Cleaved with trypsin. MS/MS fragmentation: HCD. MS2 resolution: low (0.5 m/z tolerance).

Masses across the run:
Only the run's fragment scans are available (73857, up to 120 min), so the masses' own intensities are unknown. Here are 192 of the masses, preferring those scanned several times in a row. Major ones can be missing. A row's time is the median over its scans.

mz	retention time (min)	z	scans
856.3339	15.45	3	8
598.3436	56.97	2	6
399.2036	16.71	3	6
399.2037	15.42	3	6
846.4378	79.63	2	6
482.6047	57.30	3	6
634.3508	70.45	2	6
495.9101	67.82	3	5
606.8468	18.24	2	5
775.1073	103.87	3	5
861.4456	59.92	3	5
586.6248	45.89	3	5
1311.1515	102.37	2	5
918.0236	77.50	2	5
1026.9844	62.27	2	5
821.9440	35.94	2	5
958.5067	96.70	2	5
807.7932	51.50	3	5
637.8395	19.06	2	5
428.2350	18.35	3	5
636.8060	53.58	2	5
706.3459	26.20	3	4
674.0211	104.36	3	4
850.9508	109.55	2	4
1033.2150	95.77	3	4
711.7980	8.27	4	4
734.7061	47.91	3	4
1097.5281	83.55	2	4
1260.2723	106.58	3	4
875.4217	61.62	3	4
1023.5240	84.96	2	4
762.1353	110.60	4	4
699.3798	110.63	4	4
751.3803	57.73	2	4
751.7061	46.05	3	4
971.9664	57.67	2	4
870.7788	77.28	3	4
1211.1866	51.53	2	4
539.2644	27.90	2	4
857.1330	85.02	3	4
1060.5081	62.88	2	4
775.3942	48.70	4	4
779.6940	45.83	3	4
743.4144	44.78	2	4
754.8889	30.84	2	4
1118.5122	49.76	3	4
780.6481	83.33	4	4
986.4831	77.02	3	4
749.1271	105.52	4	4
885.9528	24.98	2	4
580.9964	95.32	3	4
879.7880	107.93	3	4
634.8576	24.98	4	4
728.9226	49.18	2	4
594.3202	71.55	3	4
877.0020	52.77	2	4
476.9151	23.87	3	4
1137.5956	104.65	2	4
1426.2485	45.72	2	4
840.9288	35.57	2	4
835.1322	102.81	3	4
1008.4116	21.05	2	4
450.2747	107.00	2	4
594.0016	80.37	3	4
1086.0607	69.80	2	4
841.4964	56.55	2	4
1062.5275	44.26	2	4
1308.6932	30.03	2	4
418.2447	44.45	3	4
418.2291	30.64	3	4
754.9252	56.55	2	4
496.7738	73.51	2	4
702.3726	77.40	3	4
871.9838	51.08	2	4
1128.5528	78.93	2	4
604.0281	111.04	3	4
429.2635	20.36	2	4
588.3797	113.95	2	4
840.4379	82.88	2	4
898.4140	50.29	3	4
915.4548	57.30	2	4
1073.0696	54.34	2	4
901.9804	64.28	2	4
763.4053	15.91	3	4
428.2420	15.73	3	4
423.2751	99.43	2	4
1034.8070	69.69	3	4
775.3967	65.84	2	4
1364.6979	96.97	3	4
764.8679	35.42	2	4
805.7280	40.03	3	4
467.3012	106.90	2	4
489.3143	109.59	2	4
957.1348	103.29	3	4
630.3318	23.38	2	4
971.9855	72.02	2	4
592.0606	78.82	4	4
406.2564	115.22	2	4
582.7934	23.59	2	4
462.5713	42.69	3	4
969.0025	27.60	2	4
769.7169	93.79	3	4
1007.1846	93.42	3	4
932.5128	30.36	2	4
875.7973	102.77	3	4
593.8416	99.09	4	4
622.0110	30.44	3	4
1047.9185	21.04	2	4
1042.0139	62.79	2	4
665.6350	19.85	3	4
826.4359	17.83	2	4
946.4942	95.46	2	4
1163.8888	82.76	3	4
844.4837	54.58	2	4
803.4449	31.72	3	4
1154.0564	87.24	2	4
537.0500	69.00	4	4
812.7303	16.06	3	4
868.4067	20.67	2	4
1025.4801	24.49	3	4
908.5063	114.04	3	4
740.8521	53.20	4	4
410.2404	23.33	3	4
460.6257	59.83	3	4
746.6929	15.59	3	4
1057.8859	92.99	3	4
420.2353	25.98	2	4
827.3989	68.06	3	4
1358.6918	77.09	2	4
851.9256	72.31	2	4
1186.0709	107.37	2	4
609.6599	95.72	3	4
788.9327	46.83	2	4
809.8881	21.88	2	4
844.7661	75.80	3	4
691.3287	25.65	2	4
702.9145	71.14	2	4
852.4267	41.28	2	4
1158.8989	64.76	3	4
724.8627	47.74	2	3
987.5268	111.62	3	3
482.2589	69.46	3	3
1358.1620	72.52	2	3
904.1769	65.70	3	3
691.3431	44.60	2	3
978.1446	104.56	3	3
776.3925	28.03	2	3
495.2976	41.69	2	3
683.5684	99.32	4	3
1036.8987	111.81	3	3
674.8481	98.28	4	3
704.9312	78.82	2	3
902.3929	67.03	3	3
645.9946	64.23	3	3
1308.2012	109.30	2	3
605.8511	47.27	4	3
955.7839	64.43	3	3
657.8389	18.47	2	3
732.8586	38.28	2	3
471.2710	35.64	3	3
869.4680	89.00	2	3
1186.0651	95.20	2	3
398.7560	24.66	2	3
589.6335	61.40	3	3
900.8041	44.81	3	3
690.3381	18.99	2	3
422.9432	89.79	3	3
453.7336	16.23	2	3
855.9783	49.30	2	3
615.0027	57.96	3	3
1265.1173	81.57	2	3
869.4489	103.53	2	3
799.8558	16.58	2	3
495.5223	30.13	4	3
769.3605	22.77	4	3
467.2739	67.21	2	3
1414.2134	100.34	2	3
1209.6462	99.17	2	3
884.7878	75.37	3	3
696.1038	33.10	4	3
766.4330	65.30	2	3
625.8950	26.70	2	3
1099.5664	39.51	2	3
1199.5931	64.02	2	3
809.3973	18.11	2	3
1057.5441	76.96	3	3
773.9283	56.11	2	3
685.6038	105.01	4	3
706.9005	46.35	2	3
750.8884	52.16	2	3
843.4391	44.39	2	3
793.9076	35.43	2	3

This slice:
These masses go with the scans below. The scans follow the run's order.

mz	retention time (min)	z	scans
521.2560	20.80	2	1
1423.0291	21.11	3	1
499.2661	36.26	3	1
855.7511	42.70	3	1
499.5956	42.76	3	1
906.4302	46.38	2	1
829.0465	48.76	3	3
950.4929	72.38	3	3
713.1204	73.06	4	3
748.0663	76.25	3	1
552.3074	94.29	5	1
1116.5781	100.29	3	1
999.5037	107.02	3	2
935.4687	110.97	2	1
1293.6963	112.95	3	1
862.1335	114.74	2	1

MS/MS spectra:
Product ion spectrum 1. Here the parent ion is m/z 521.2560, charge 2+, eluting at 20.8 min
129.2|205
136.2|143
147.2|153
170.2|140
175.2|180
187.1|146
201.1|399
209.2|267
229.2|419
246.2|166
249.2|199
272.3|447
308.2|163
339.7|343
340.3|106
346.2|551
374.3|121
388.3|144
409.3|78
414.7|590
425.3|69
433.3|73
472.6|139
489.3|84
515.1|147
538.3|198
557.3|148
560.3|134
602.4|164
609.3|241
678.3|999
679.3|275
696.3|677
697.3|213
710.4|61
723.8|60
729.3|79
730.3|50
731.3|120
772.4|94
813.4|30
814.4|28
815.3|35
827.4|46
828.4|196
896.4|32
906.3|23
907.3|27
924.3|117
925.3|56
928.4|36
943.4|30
Ions assigned: 249.2 is y2; 346.2 is y3; 433.3 is y4; 209.2 is b2; 308.2 is b3; 409.3 is b4; 538.3 is b5; 609.3 is b6; 696.3 is b7; 924.3 is b9; 815.3 is y8-H2O; 678.3 is b7-H2O; 906.3 is b9-H2O; 679.3 is b7-H2O 13C; 697.3 is b7 13C; 925.3 is b9 13C
Leading candidate: HAVTEASPMV
Estimated confidence: near certain, 99%

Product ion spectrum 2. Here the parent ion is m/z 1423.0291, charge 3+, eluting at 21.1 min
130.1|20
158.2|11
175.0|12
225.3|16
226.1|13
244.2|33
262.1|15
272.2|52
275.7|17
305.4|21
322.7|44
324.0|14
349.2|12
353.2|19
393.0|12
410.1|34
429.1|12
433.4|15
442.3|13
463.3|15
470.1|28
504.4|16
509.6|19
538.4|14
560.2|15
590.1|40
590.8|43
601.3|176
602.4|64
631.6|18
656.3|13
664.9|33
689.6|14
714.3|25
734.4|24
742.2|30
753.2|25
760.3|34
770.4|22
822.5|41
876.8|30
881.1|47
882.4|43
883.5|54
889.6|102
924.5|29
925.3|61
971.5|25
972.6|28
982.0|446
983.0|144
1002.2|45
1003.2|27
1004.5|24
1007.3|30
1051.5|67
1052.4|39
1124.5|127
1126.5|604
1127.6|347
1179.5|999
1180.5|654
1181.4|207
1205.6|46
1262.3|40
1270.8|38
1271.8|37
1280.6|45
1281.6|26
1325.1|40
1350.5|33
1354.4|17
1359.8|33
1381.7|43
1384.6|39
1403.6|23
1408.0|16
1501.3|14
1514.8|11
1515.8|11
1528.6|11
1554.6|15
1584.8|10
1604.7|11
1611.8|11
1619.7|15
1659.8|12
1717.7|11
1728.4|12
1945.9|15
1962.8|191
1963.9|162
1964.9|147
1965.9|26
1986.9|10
Ions assigned: none made
Leading candidate: no reliable match

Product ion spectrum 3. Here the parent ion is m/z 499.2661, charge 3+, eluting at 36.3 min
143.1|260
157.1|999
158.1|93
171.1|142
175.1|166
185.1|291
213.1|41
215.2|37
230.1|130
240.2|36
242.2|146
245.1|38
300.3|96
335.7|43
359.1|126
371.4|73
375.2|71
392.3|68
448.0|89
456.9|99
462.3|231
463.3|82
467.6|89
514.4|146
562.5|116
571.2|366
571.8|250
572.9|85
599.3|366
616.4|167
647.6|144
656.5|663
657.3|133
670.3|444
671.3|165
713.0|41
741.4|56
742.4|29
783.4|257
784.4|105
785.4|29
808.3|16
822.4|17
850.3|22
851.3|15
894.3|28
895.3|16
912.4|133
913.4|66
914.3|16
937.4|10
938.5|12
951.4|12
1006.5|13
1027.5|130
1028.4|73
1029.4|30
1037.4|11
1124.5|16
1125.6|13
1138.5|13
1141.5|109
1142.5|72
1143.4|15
Ions assigned: 175.1 is y1; 375.2 is y3; 462.3 is y4; 599.3 is y5; 300.3 is y5++; 670.3 is y6; 335.7 is y6++; 783.4 is y7; 392.3 is y7++; 912.4 is y8; 456.9 is y8++; 1027.5 is y9; 514.4 is y9++; 1141.5 is y10; 571.2 is y10++; 656.5 is y12++; 713.0 is y13++; 185.1 is b2; 242.2 is b3; 894.3 is y8-H2O; 157.1 is a2 or y1-H2O; 463.3 is y4 13C; 671.3 is y6 13C; 784.4 is y7 13C; 895.3 is y8-H2O 13C; 913.4 is y8 13C; 1028.4 is y9 13C; 1142.5 is y10 13C
Leading candidate: ALGLNDELAHSSIR
Estimated confidence: near certain, 99%

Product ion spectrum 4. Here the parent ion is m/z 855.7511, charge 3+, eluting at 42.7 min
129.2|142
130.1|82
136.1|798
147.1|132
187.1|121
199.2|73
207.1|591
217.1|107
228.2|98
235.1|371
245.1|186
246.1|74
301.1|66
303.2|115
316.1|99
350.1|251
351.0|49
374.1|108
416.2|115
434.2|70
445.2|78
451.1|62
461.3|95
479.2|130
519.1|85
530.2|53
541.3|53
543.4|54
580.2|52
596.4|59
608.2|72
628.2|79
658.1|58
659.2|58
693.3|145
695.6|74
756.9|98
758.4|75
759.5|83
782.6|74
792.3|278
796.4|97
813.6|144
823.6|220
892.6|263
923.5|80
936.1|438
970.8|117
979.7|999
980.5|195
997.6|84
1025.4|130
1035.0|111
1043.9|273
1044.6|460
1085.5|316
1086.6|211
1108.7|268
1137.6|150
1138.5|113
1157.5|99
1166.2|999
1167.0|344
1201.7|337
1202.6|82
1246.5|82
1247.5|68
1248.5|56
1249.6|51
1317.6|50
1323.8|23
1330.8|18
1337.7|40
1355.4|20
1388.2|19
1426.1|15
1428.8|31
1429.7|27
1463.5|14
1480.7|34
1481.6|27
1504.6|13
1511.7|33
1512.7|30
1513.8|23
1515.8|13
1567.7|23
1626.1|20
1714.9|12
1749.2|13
Ions assigned: 147.1 is y1; 303.2 is y3; 416.2 is y4; 530.2 is y5; 759.5 is y7; 1085.5 is y10; 543.4 is y10++; 813.6 is y15++; 892.6 is y17++; 936.1 is y18++; 979.7 is y19++; 1043.9 is y20++; 1108.7 is y21++; 1166.2 is y22++; 1201.7 is y23++; 235.1 is b2; 350.1 is b3; 479.2 is b4; 608.2 is b5; 1480.7 is b14; 129.2 is y1-H2O; 228.2 is y2-H2O; 1035.0 is y20-H2O++; 217.1 is b2-H2O; 207.1 is a2; 451.1 is a4; 580.2 is a5; 1157.5 is y22-NH3++ or y22-H2O++; 136.1 is Y immonium; 351.0 is b3 13C; 1086.6 is y10 13C; 1481.6 is b14 13C
Leading candidate: YADEESSASGVRIDPTQTQNLGVK
Estimated confidence: near certain, 99%

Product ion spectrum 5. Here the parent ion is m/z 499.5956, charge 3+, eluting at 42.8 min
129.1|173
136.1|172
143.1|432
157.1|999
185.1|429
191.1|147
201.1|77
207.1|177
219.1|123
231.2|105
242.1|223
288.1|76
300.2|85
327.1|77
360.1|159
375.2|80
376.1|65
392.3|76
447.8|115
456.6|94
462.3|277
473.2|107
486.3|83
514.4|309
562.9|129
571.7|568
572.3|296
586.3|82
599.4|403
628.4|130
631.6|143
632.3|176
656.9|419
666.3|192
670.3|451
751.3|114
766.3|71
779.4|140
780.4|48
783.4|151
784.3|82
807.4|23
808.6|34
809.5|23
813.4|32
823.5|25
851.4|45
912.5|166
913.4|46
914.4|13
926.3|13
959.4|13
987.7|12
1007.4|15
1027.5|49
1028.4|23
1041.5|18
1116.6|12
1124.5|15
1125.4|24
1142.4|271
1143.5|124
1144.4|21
Compared with scan 3, the neutral mass is about 0.99 Da heavier. Recurring here: that scan's y7, y7++, y8, y8++, y9, y9++, y10++ and y12++.
Ions assigned: 288.1 is y2; 375.2 is y3; 462.3 is y4; 599.4 is y5; 300.2 is y5++; 670.3 is y6; 783.4 is y7; 392.3 is y7++; 912.5 is y8; 456.6 is y8++; 1027.5 is y9; 514.4 is y9++; 1142.4 is y10; 571.7 is y10++; 628.4 is y11++; 656.9 is y12++; 185.1 is b2; 242.1 is b3; 766.3 is y7-NH3; 447.8 is y8-H2O++; 1125.4 is y10-NH3; 562.9 is y10-H2O++; 157.1 is a2 or y1-H2O; 784.3 is y7 13C; 913.4 is y8 13C; 1028.4 is y9 13C; 1143.5 is y10 13C
Leading candidate: ALGLN(+0.98)DELAHSSIR
Estimated confidence: very likely, 90%

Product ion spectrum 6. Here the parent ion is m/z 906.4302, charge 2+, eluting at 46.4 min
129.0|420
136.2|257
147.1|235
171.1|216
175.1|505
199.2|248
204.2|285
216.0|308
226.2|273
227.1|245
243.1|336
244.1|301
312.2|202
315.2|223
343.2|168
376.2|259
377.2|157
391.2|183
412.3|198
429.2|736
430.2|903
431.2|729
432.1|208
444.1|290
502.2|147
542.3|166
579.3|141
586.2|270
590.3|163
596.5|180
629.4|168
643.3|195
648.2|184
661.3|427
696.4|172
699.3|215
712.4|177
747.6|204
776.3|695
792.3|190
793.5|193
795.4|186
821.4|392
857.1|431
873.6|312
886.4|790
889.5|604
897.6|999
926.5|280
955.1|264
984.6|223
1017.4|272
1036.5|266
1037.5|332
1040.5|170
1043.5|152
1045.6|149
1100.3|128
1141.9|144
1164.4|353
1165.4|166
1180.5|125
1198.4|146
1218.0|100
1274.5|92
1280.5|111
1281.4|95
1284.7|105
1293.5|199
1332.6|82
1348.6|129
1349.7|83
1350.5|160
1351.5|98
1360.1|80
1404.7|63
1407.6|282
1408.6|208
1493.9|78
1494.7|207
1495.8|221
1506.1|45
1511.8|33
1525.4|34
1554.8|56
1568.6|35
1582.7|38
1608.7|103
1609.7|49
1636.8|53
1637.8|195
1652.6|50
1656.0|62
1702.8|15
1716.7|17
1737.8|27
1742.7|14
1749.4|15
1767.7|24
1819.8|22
Ions assigned: 147.1 is y1; 204.2 is y2; 590.3 is y5; 661.3 is y6; 776.3 is y7; 889.5 is y8; 1017.4 is y9; 1164.4 is y10; 1293.5 is y11; 1350.5 is y12; 1407.6 is y13; 1494.7 is y14; 821.4 is y15++; 857.1 is y16++; 171.1 is b2; 648.2 is b7; 795.4 is b8; 1036.5 is b10; 1493.9 is b14; 1608.7 is b15; 129.0 is y1-H2O; 643.3 is y6-H2O; 897.6 is prec-H2O++; 1165.4 is y10 13C; 1351.5 is y12 13C; 1408.6 is y13 13C; 1495.8 is y14 13C; 1609.7 is b15 13C
Leading candidate: VAFSGGEFQLN(+0.98)ADRDGK
Estimated confidence: near certain, 99%

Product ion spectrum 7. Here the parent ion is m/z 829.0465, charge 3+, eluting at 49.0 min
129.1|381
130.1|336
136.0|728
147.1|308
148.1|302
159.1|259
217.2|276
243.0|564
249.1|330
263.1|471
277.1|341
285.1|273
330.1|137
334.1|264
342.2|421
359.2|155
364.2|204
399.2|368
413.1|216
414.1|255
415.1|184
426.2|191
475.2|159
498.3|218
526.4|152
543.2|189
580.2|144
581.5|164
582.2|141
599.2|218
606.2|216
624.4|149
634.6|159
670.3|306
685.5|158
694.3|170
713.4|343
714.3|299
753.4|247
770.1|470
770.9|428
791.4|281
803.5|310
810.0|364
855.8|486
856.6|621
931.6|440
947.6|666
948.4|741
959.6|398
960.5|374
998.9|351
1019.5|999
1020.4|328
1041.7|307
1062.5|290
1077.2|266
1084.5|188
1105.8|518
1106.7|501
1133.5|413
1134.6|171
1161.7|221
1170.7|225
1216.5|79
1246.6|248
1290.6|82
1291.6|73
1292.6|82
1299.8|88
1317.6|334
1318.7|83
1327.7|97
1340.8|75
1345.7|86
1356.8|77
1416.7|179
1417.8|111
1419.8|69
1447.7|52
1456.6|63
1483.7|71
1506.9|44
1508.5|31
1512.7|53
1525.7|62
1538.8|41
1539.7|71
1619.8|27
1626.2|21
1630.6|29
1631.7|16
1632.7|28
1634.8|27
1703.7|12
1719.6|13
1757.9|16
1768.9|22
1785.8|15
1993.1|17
Ions assigned: 263.1 is y2; 334.1 is y3; 753.4 is y7; 947.6 is y9; 1216.5 is y11; 285.1 is b2; 414.1 is b3; 599.2 is b5; 670.3 is b6; 856.6 is b7; 1084.5 is b9; 543.2 is b9++; 713.4 is b12++; 1538.8 is b13; 770.1 is b13++; 959.6 is b17++; 1327.7 is y12-NH3; 582.2 is b5-NH3; 136.0 is Y immonium; 159.1 is W immonium
Leading candidate: M(+15.99)HENAAWLDGQRLPPQGYAADE
Estimated confidence: near certain, 99%

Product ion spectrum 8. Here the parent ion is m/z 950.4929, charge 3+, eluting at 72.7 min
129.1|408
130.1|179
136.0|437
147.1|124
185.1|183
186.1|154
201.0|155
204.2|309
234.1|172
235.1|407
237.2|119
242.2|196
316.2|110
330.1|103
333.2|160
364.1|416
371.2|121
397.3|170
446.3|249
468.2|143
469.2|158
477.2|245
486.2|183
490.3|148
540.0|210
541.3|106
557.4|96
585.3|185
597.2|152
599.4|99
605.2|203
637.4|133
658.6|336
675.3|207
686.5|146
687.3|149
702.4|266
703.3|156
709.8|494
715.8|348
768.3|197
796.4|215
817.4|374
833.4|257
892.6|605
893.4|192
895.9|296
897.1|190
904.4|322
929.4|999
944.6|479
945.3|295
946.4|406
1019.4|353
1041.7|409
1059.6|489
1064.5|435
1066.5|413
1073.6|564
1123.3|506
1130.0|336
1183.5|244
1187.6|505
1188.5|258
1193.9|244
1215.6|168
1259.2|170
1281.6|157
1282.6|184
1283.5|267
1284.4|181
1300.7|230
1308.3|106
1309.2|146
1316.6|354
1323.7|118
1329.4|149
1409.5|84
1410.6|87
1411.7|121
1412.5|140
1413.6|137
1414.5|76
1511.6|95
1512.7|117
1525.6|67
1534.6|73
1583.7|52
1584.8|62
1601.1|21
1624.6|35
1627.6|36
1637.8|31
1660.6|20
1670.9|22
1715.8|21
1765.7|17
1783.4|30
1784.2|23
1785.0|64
Ions assigned: 147.1 is y1; 204.2 is y2; 333.2 is y3; 446.3 is y4; 675.3 is y6; 817.4 is y8; 946.4 is y9; 1059.6 is y10; 1187.6 is y11; 658.6 is y12++; 892.6 is y16++; 1041.7 is y19++; 1123.3 is y20++; 1308.3 is y23++; 235.1 is b2; 364.1 is b3; 477.2 is b4; 605.2 is b5; 768.3 is b6; 1066.5 is b9; 1534.6 is b13; 702.4 is b18+++; 1259.2 is b22++; 1323.7 is b23++; 129.1 is y1-H2O; 316.2 is y3-NH3; 929.4 is y9-NH3; 944.6 is prec-H2O+++; 136.0 is Y immonium; 1188.5 is y11 13C
Leading candidate: M(+15.99)SELQYGKIPELEKQLEAATQLEGK
Estimated confidence: near certain, 99%

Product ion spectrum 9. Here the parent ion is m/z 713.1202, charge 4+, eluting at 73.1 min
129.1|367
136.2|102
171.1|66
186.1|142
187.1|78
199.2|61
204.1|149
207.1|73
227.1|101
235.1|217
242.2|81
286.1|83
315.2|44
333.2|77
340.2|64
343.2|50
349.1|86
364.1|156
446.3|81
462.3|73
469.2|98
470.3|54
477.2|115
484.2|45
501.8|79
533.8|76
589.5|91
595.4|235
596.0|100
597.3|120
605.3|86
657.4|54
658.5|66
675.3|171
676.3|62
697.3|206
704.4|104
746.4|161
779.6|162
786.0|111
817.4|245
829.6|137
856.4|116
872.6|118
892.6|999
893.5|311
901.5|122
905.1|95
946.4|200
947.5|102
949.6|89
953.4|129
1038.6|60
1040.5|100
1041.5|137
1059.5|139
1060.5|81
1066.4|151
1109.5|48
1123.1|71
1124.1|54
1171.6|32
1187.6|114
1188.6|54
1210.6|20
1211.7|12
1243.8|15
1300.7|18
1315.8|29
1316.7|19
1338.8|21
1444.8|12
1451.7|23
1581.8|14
Same neutral mass as scan 8, at another charge and at about the same time. Shared peaks include that scan's y6, y8, y9, y10, y11, y12++, y16++ and y20++.
Ions assigned: 204.1 is y2; 333.2 is y3; 446.3 is y4; 675.3 is y6; 746.4 is y7; 817.4 is y8; 946.4 is y9; 1059.5 is y10; 1187.6 is y11; 1315.8 is y12; 658.5 is y12++; 1444.8 is y13; 779.6 is y14++; 892.6 is y16++; 595.4 is y16+++; 1123.1 is y20++; 829.6 is y22+++; 872.6 is y23+++; 901.5 is y24+++; 235.1 is b2; 364.1 is b3; 605.3 is b5; 953.4 is b8; 1066.4 is b9; 533.8 is b9++; 129.1 is y1-H2O; 186.1 is y2-H2O; 315.2 is y3-H2O; 657.4 is y6-H2O; 207.1 is a2; 1038.6 is a9; 477.2 is b4 or b8++; 1041.5 is y19++ or y10-H2O; 136.2 is Y immonium; 676.3 is y6 13C; 947.5 is y9 13C; 1060.5 is y10 13C; 1188.6 is y11 13C; 1316.7 is y12 13C
Leading candidate: M(+15.99)SELQYGKIPELEKQLEAATQLEGK
Estimated confidence: near certain, 99%

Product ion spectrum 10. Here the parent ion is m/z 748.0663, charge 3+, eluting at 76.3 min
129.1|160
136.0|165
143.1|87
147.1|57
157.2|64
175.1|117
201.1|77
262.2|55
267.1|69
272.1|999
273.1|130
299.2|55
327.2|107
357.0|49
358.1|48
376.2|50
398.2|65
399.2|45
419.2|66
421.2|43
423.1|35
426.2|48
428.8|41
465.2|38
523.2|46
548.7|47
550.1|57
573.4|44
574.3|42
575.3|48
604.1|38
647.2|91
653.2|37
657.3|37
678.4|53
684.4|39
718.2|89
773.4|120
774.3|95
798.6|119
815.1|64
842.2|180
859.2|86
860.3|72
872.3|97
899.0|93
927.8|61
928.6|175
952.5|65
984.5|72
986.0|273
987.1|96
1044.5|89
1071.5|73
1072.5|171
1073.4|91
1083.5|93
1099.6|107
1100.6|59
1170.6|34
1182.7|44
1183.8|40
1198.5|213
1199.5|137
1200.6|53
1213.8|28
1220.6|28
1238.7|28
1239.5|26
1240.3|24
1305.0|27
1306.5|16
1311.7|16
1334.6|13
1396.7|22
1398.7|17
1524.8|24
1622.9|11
Ions assigned: 175.1 is y1; 272.1 is y2; 550.1 is y4; 647.2 is y5; 718.2 is y6; 1044.5 is y9; 523.2 is y9++; 299.2 is b5++; 952.5 is b8; 1099.6 is b9; 1198.5 is b10; 1396.7 is b12; 1524.8 is b13; 798.6 is b14++; 928.6 is b16++; 986.0 is b17++; 423.1 is b4-H2O; 136.0 is Y immonium; 1100.6 is b9 13C; 1199.5 is b10 13C
Leading candidate: DPIDRIIEFVPTKAPYDPR
Estimated confidence: near certain, 99%

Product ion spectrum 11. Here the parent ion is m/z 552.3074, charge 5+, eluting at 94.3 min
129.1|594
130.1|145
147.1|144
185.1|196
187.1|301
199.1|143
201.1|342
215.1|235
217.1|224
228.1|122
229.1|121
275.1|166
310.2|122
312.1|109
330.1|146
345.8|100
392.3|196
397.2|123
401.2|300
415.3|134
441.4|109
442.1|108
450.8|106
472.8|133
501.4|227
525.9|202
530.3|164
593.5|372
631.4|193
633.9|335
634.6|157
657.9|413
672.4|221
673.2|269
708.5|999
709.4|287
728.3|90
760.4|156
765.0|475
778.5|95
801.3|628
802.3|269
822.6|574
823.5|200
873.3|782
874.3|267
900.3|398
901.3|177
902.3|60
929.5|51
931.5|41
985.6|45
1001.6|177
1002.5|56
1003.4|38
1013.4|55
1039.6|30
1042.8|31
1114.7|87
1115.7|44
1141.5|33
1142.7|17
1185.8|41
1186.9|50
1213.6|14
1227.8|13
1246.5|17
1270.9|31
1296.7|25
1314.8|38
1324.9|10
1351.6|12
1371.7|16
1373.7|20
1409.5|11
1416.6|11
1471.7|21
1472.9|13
Ions assigned: 147.1 is y1; 275.1 is y2; 530.3 is y5; 631.4 is y6; 760.4 is y7; 1001.6 is y9; 501.4 is y9++; 1185.8 is y11; 593.5 is y11++; 1314.8 is y12; 657.9 is y12++; 708.5 is y13++; 472.8 is y13+++; 765.0 is y14++; 929.5 is y17++; 310.2 is b3; 397.2 is b4; 199.1 is b4++; 673.2 is b6; 801.3 is b7; 401.2 is b7++; 900.3 is b8; 450.8 is b8++; 1013.4 is b9; 129.1 is y1-H2O; 1296.7 is y12-H2O; 822.6 is y15++ or b15++; 873.3 is y8 or y16++; 1114.7 is y10 or b20++; 802.3 is b7 13C; 901.3 is b8 13C; 1002.5 is y9 13C
Leading candidate: TAHSFEQVLTDITEAIKLETGVVKK
Estimated confidence: near certain, 99%

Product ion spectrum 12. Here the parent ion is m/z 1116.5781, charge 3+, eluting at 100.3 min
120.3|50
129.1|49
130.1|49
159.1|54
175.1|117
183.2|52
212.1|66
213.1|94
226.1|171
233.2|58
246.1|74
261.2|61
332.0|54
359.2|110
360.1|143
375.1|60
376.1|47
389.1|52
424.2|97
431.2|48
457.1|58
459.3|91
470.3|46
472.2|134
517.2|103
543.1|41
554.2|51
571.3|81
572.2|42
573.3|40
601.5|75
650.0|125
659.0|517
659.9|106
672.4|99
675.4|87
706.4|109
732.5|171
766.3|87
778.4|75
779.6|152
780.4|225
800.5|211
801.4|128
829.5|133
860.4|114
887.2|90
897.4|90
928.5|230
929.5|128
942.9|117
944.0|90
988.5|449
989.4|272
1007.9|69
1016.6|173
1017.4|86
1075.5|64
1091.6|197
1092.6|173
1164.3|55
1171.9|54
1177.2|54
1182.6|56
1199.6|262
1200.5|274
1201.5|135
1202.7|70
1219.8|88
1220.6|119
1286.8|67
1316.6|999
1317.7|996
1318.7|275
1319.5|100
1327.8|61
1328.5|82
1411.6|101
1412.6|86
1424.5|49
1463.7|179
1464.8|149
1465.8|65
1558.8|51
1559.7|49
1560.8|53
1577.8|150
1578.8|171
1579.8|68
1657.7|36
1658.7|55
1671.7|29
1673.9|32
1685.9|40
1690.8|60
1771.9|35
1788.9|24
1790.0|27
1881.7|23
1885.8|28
Ions assigned: 175.1 is y1; 246.1 is y2; 359.2 is y3; 472.2 is y4; 672.4 is y6; 800.5 is y8; 928.5 is y9; 1091.6 is y10; 1219.8 is y11; 1316.6 is y12; 659.0 is y12++; 1463.7 is y13; 1577.8 is y14; 1690.8 is y15; 261.2 is b2; 675.4 is b5; 860.4 is b7; 988.5 is b8; 543.1 is b9++; 1199.6 is b10; 1411.6 is b12; 706.4 is b12++; 1558.8 is b13; 1657.7 is b14; 829.5 is b14++; 942.9 is b16++; 1016.6 is b17++; 1560.8 is y14-NH3; 1673.9 is y15-NH3; 1182.6 is b10-NH3; 233.2 is a2; 732.5 is y13++ or b6; 1578.8 is b28-NH3++ or b28-H2O++; 801.4 is y8 13C; 929.5 is y9 13C; 989.4 is b8 13C; 1092.6 is y10 13C; 1317.7 is y12 13C; 1412.6 is b12 13C; 1464.8 is y13 13C; 1559.7 is b13 13C
Leading candidate: FLDEK(+42.01)GQQPNPDFVLNFPQYQGASILLAR
Estimated confidence: toss-up, 40%
Other possibilities: (+42.01)-FLDEKGQQPNPDFVLNFPQYQGASILLAR, long shot, 5%; something else, toss-up, 55%
Positional isomers that this scan does not fully resolve.

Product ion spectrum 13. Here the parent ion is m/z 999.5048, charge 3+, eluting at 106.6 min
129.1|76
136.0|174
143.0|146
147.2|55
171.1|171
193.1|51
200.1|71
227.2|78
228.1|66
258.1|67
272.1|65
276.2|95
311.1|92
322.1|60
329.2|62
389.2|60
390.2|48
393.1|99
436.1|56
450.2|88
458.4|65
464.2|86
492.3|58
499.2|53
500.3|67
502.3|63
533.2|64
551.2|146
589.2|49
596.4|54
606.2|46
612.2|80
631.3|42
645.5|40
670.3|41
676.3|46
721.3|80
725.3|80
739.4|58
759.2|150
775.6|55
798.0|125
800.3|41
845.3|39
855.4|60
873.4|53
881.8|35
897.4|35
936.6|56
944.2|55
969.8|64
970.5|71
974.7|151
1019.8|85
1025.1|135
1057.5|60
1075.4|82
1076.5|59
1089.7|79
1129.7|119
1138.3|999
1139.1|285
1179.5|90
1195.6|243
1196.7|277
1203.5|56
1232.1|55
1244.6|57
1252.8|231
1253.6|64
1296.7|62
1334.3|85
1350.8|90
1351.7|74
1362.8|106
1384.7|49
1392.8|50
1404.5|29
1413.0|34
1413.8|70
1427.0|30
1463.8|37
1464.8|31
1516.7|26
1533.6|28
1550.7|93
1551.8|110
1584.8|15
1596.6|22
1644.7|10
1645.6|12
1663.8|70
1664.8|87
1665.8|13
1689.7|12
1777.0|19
Ions assigned: 147.2 is y1; 276.2 is y2; 389.2 is y3; 502.3 is y4; 631.3 is y5; 873.4 is y7; 1075.4 is y9; 1203.5 is y10; 1350.8 is y11; 1463.8 is y12; 1550.7 is y13; 1663.8 is y14; 1777.0 is y15; 974.7 is y17++; 1025.1 is y18++; 1089.7 is y19++; 1138.3 is y20++; 1195.6 is y21++; 1252.8 is y22++; 1334.3 is y23++; 1362.8 is y24++; 171.1 is b2; 272.1 is b3; 329.2 is b4; 492.3 is b5; 606.2 is b6; 721.3 is b7; 1645.6 is b16; 129.1 is y1-H2O; 258.1 is y2-H2O; 855.4 is y7-H2O; 1057.5 is y9-H2O; 311.1 is b4-H2O; 589.2 is b6-NH3; 800.3 is b8-H2O; 143.0 is a2; 464.2 is a5; 759.2 is y20+++ or y6; 136.0 is Y immonium; 1076.5 is y9 13C; 1351.7 is y11 13C; 1464.8 is y12 13C; 1551.8 is y13 13C; 1664.8 is y14 13C
Leading candidate: AVTGYNDPETGNIISLFQAMNKELIEK at M+1
Estimated confidence: very likely, 85%
Other possibilities: something else, long shot, 15%

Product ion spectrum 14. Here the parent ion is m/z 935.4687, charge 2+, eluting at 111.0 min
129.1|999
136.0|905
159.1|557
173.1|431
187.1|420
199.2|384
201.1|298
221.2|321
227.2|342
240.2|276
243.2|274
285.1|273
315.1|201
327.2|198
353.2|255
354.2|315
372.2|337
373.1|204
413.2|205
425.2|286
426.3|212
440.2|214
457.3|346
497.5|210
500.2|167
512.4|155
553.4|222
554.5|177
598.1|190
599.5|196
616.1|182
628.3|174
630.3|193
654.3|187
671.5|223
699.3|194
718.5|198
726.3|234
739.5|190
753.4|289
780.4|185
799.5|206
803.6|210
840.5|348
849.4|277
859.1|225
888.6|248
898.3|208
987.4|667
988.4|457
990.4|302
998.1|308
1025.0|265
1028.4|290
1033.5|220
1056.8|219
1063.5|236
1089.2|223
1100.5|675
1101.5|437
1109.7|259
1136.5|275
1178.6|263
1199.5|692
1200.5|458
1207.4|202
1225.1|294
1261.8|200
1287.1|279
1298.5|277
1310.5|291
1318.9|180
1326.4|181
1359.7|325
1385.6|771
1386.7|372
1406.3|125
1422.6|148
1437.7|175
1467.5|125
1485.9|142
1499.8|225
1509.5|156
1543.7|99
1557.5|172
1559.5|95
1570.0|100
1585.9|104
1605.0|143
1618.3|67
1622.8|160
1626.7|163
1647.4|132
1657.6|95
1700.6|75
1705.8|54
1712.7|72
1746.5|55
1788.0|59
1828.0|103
Ions assigned: 425.2 is y3; 726.3 is y5; 840.5 is y6; 987.4 is y7; 1100.5 is y8; 1199.5 is y9; 1385.6 is y10; 285.1 is b3; 372.2 is b4; 354.2 is b4-H2O; 654.3 is b6-NH3; 753.4 is b7-NH3; 457.3 is a5; 136.0 is Y immonium; 159.1 is W immonium; 988.4 is y7 13C; 1101.5 is y8 13C; 1200.5 is y9 13C; 1386.7 is y10 13C
Leading candidate: LGNSLWVIFNWDSYR
Estimated confidence: near certain, 99%

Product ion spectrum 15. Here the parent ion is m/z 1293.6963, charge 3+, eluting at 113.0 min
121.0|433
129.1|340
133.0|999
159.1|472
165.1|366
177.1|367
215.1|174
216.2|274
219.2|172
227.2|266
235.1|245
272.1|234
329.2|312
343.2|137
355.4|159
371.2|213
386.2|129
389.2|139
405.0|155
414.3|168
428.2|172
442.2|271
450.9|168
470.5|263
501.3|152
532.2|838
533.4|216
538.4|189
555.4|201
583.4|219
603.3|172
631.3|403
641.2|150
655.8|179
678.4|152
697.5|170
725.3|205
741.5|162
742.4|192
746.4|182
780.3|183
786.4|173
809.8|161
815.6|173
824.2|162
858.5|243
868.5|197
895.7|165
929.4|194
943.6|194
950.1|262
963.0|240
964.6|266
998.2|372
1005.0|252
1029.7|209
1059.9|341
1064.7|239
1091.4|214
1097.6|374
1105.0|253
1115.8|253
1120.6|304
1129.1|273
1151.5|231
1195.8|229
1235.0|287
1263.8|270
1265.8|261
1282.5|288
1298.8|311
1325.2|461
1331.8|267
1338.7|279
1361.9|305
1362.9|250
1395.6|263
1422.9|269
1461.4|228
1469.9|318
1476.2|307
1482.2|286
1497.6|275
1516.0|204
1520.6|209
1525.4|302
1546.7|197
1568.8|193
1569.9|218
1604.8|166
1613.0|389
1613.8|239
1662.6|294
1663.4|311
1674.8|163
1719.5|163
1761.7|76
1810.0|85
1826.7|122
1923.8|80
Ions assigned: 272.1 is y2; 532.2 is y4; 631.3 is y5; 858.5 is y7; 1613.0 is y29++; 1662.6 is y30++; 1826.7 is y33++; 227.2 is b2; 442.2 is b4; 555.4 is b5; 741.5 is b7; 1469.9 is b14; 1151.5 is b22++; 1674.8 is y14-H2O; 538.4 is b5-NH3; 414.3 is a4; 533.4 is y4 13C
Leading candidate: LISQIVSSITASLRFDGALNVDLTEFQTNLVPYPR at M+1
Estimated confidence: long shot, 30%
Other possibilities: LISQIVSSITASLRFDGALN(+0.98)VDLTEFQTNLVPYPR, long shot, 5%; something else, likely, 65%

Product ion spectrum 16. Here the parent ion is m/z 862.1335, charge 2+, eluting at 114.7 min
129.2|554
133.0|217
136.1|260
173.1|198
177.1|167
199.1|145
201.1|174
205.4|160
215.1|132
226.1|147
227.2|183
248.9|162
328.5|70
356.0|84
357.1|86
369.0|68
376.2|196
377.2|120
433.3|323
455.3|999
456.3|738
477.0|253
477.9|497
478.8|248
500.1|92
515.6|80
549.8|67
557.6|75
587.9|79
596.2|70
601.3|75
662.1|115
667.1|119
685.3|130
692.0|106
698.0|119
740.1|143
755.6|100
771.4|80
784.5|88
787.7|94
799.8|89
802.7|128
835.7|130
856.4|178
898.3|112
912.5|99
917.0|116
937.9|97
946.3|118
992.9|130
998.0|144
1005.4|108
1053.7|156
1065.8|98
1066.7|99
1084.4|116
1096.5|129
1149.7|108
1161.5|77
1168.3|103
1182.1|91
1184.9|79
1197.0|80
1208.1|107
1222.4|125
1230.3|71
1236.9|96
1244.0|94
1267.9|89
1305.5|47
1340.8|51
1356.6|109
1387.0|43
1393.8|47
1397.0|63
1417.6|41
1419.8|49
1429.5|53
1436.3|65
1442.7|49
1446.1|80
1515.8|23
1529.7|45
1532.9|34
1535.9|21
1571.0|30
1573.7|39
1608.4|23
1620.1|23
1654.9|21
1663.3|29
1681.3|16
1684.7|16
Ions assigned: none made
Leading candidate: unassigned

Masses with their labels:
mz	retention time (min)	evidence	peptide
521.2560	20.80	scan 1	HAVTEASPMV
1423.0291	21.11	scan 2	not assigned
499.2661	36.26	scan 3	ALGLNDELAHSSIR
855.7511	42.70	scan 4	YADEESSASGVRIDPTQTQNLGVK
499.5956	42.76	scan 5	ALGLN(+0.98)DELAHSSIR
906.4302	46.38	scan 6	VAFSGGEFQLN(+0.98)ADRDGK
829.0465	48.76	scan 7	M(+15.99)HENAAWLDGQRLPPQGYAADE
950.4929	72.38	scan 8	M(+15.99)SELQYGKIPELEKQLEAATQLEGK
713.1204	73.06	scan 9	M(+15.99)SELQYGKIPELEKQLEAATQLEGK
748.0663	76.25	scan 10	DPIDRIIEFVPTKAPYDPR
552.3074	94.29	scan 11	TAHSFEQVLTDITEAIKLETGVVKK
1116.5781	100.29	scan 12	FLDEK(+42.01)GQQPNPDFVLNFPQYQGASILLAR (only a guess)
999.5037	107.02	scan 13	AVTGYNDPETGNIISLFQAMNKELIEK at M+1
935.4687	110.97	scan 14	LGNSLWVIFNWDSYR
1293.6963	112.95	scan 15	LISQIVSSITASLRFDGALNVDLTEFQTNLVPYPR at M+1 (only a guess)
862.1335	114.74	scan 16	not assigned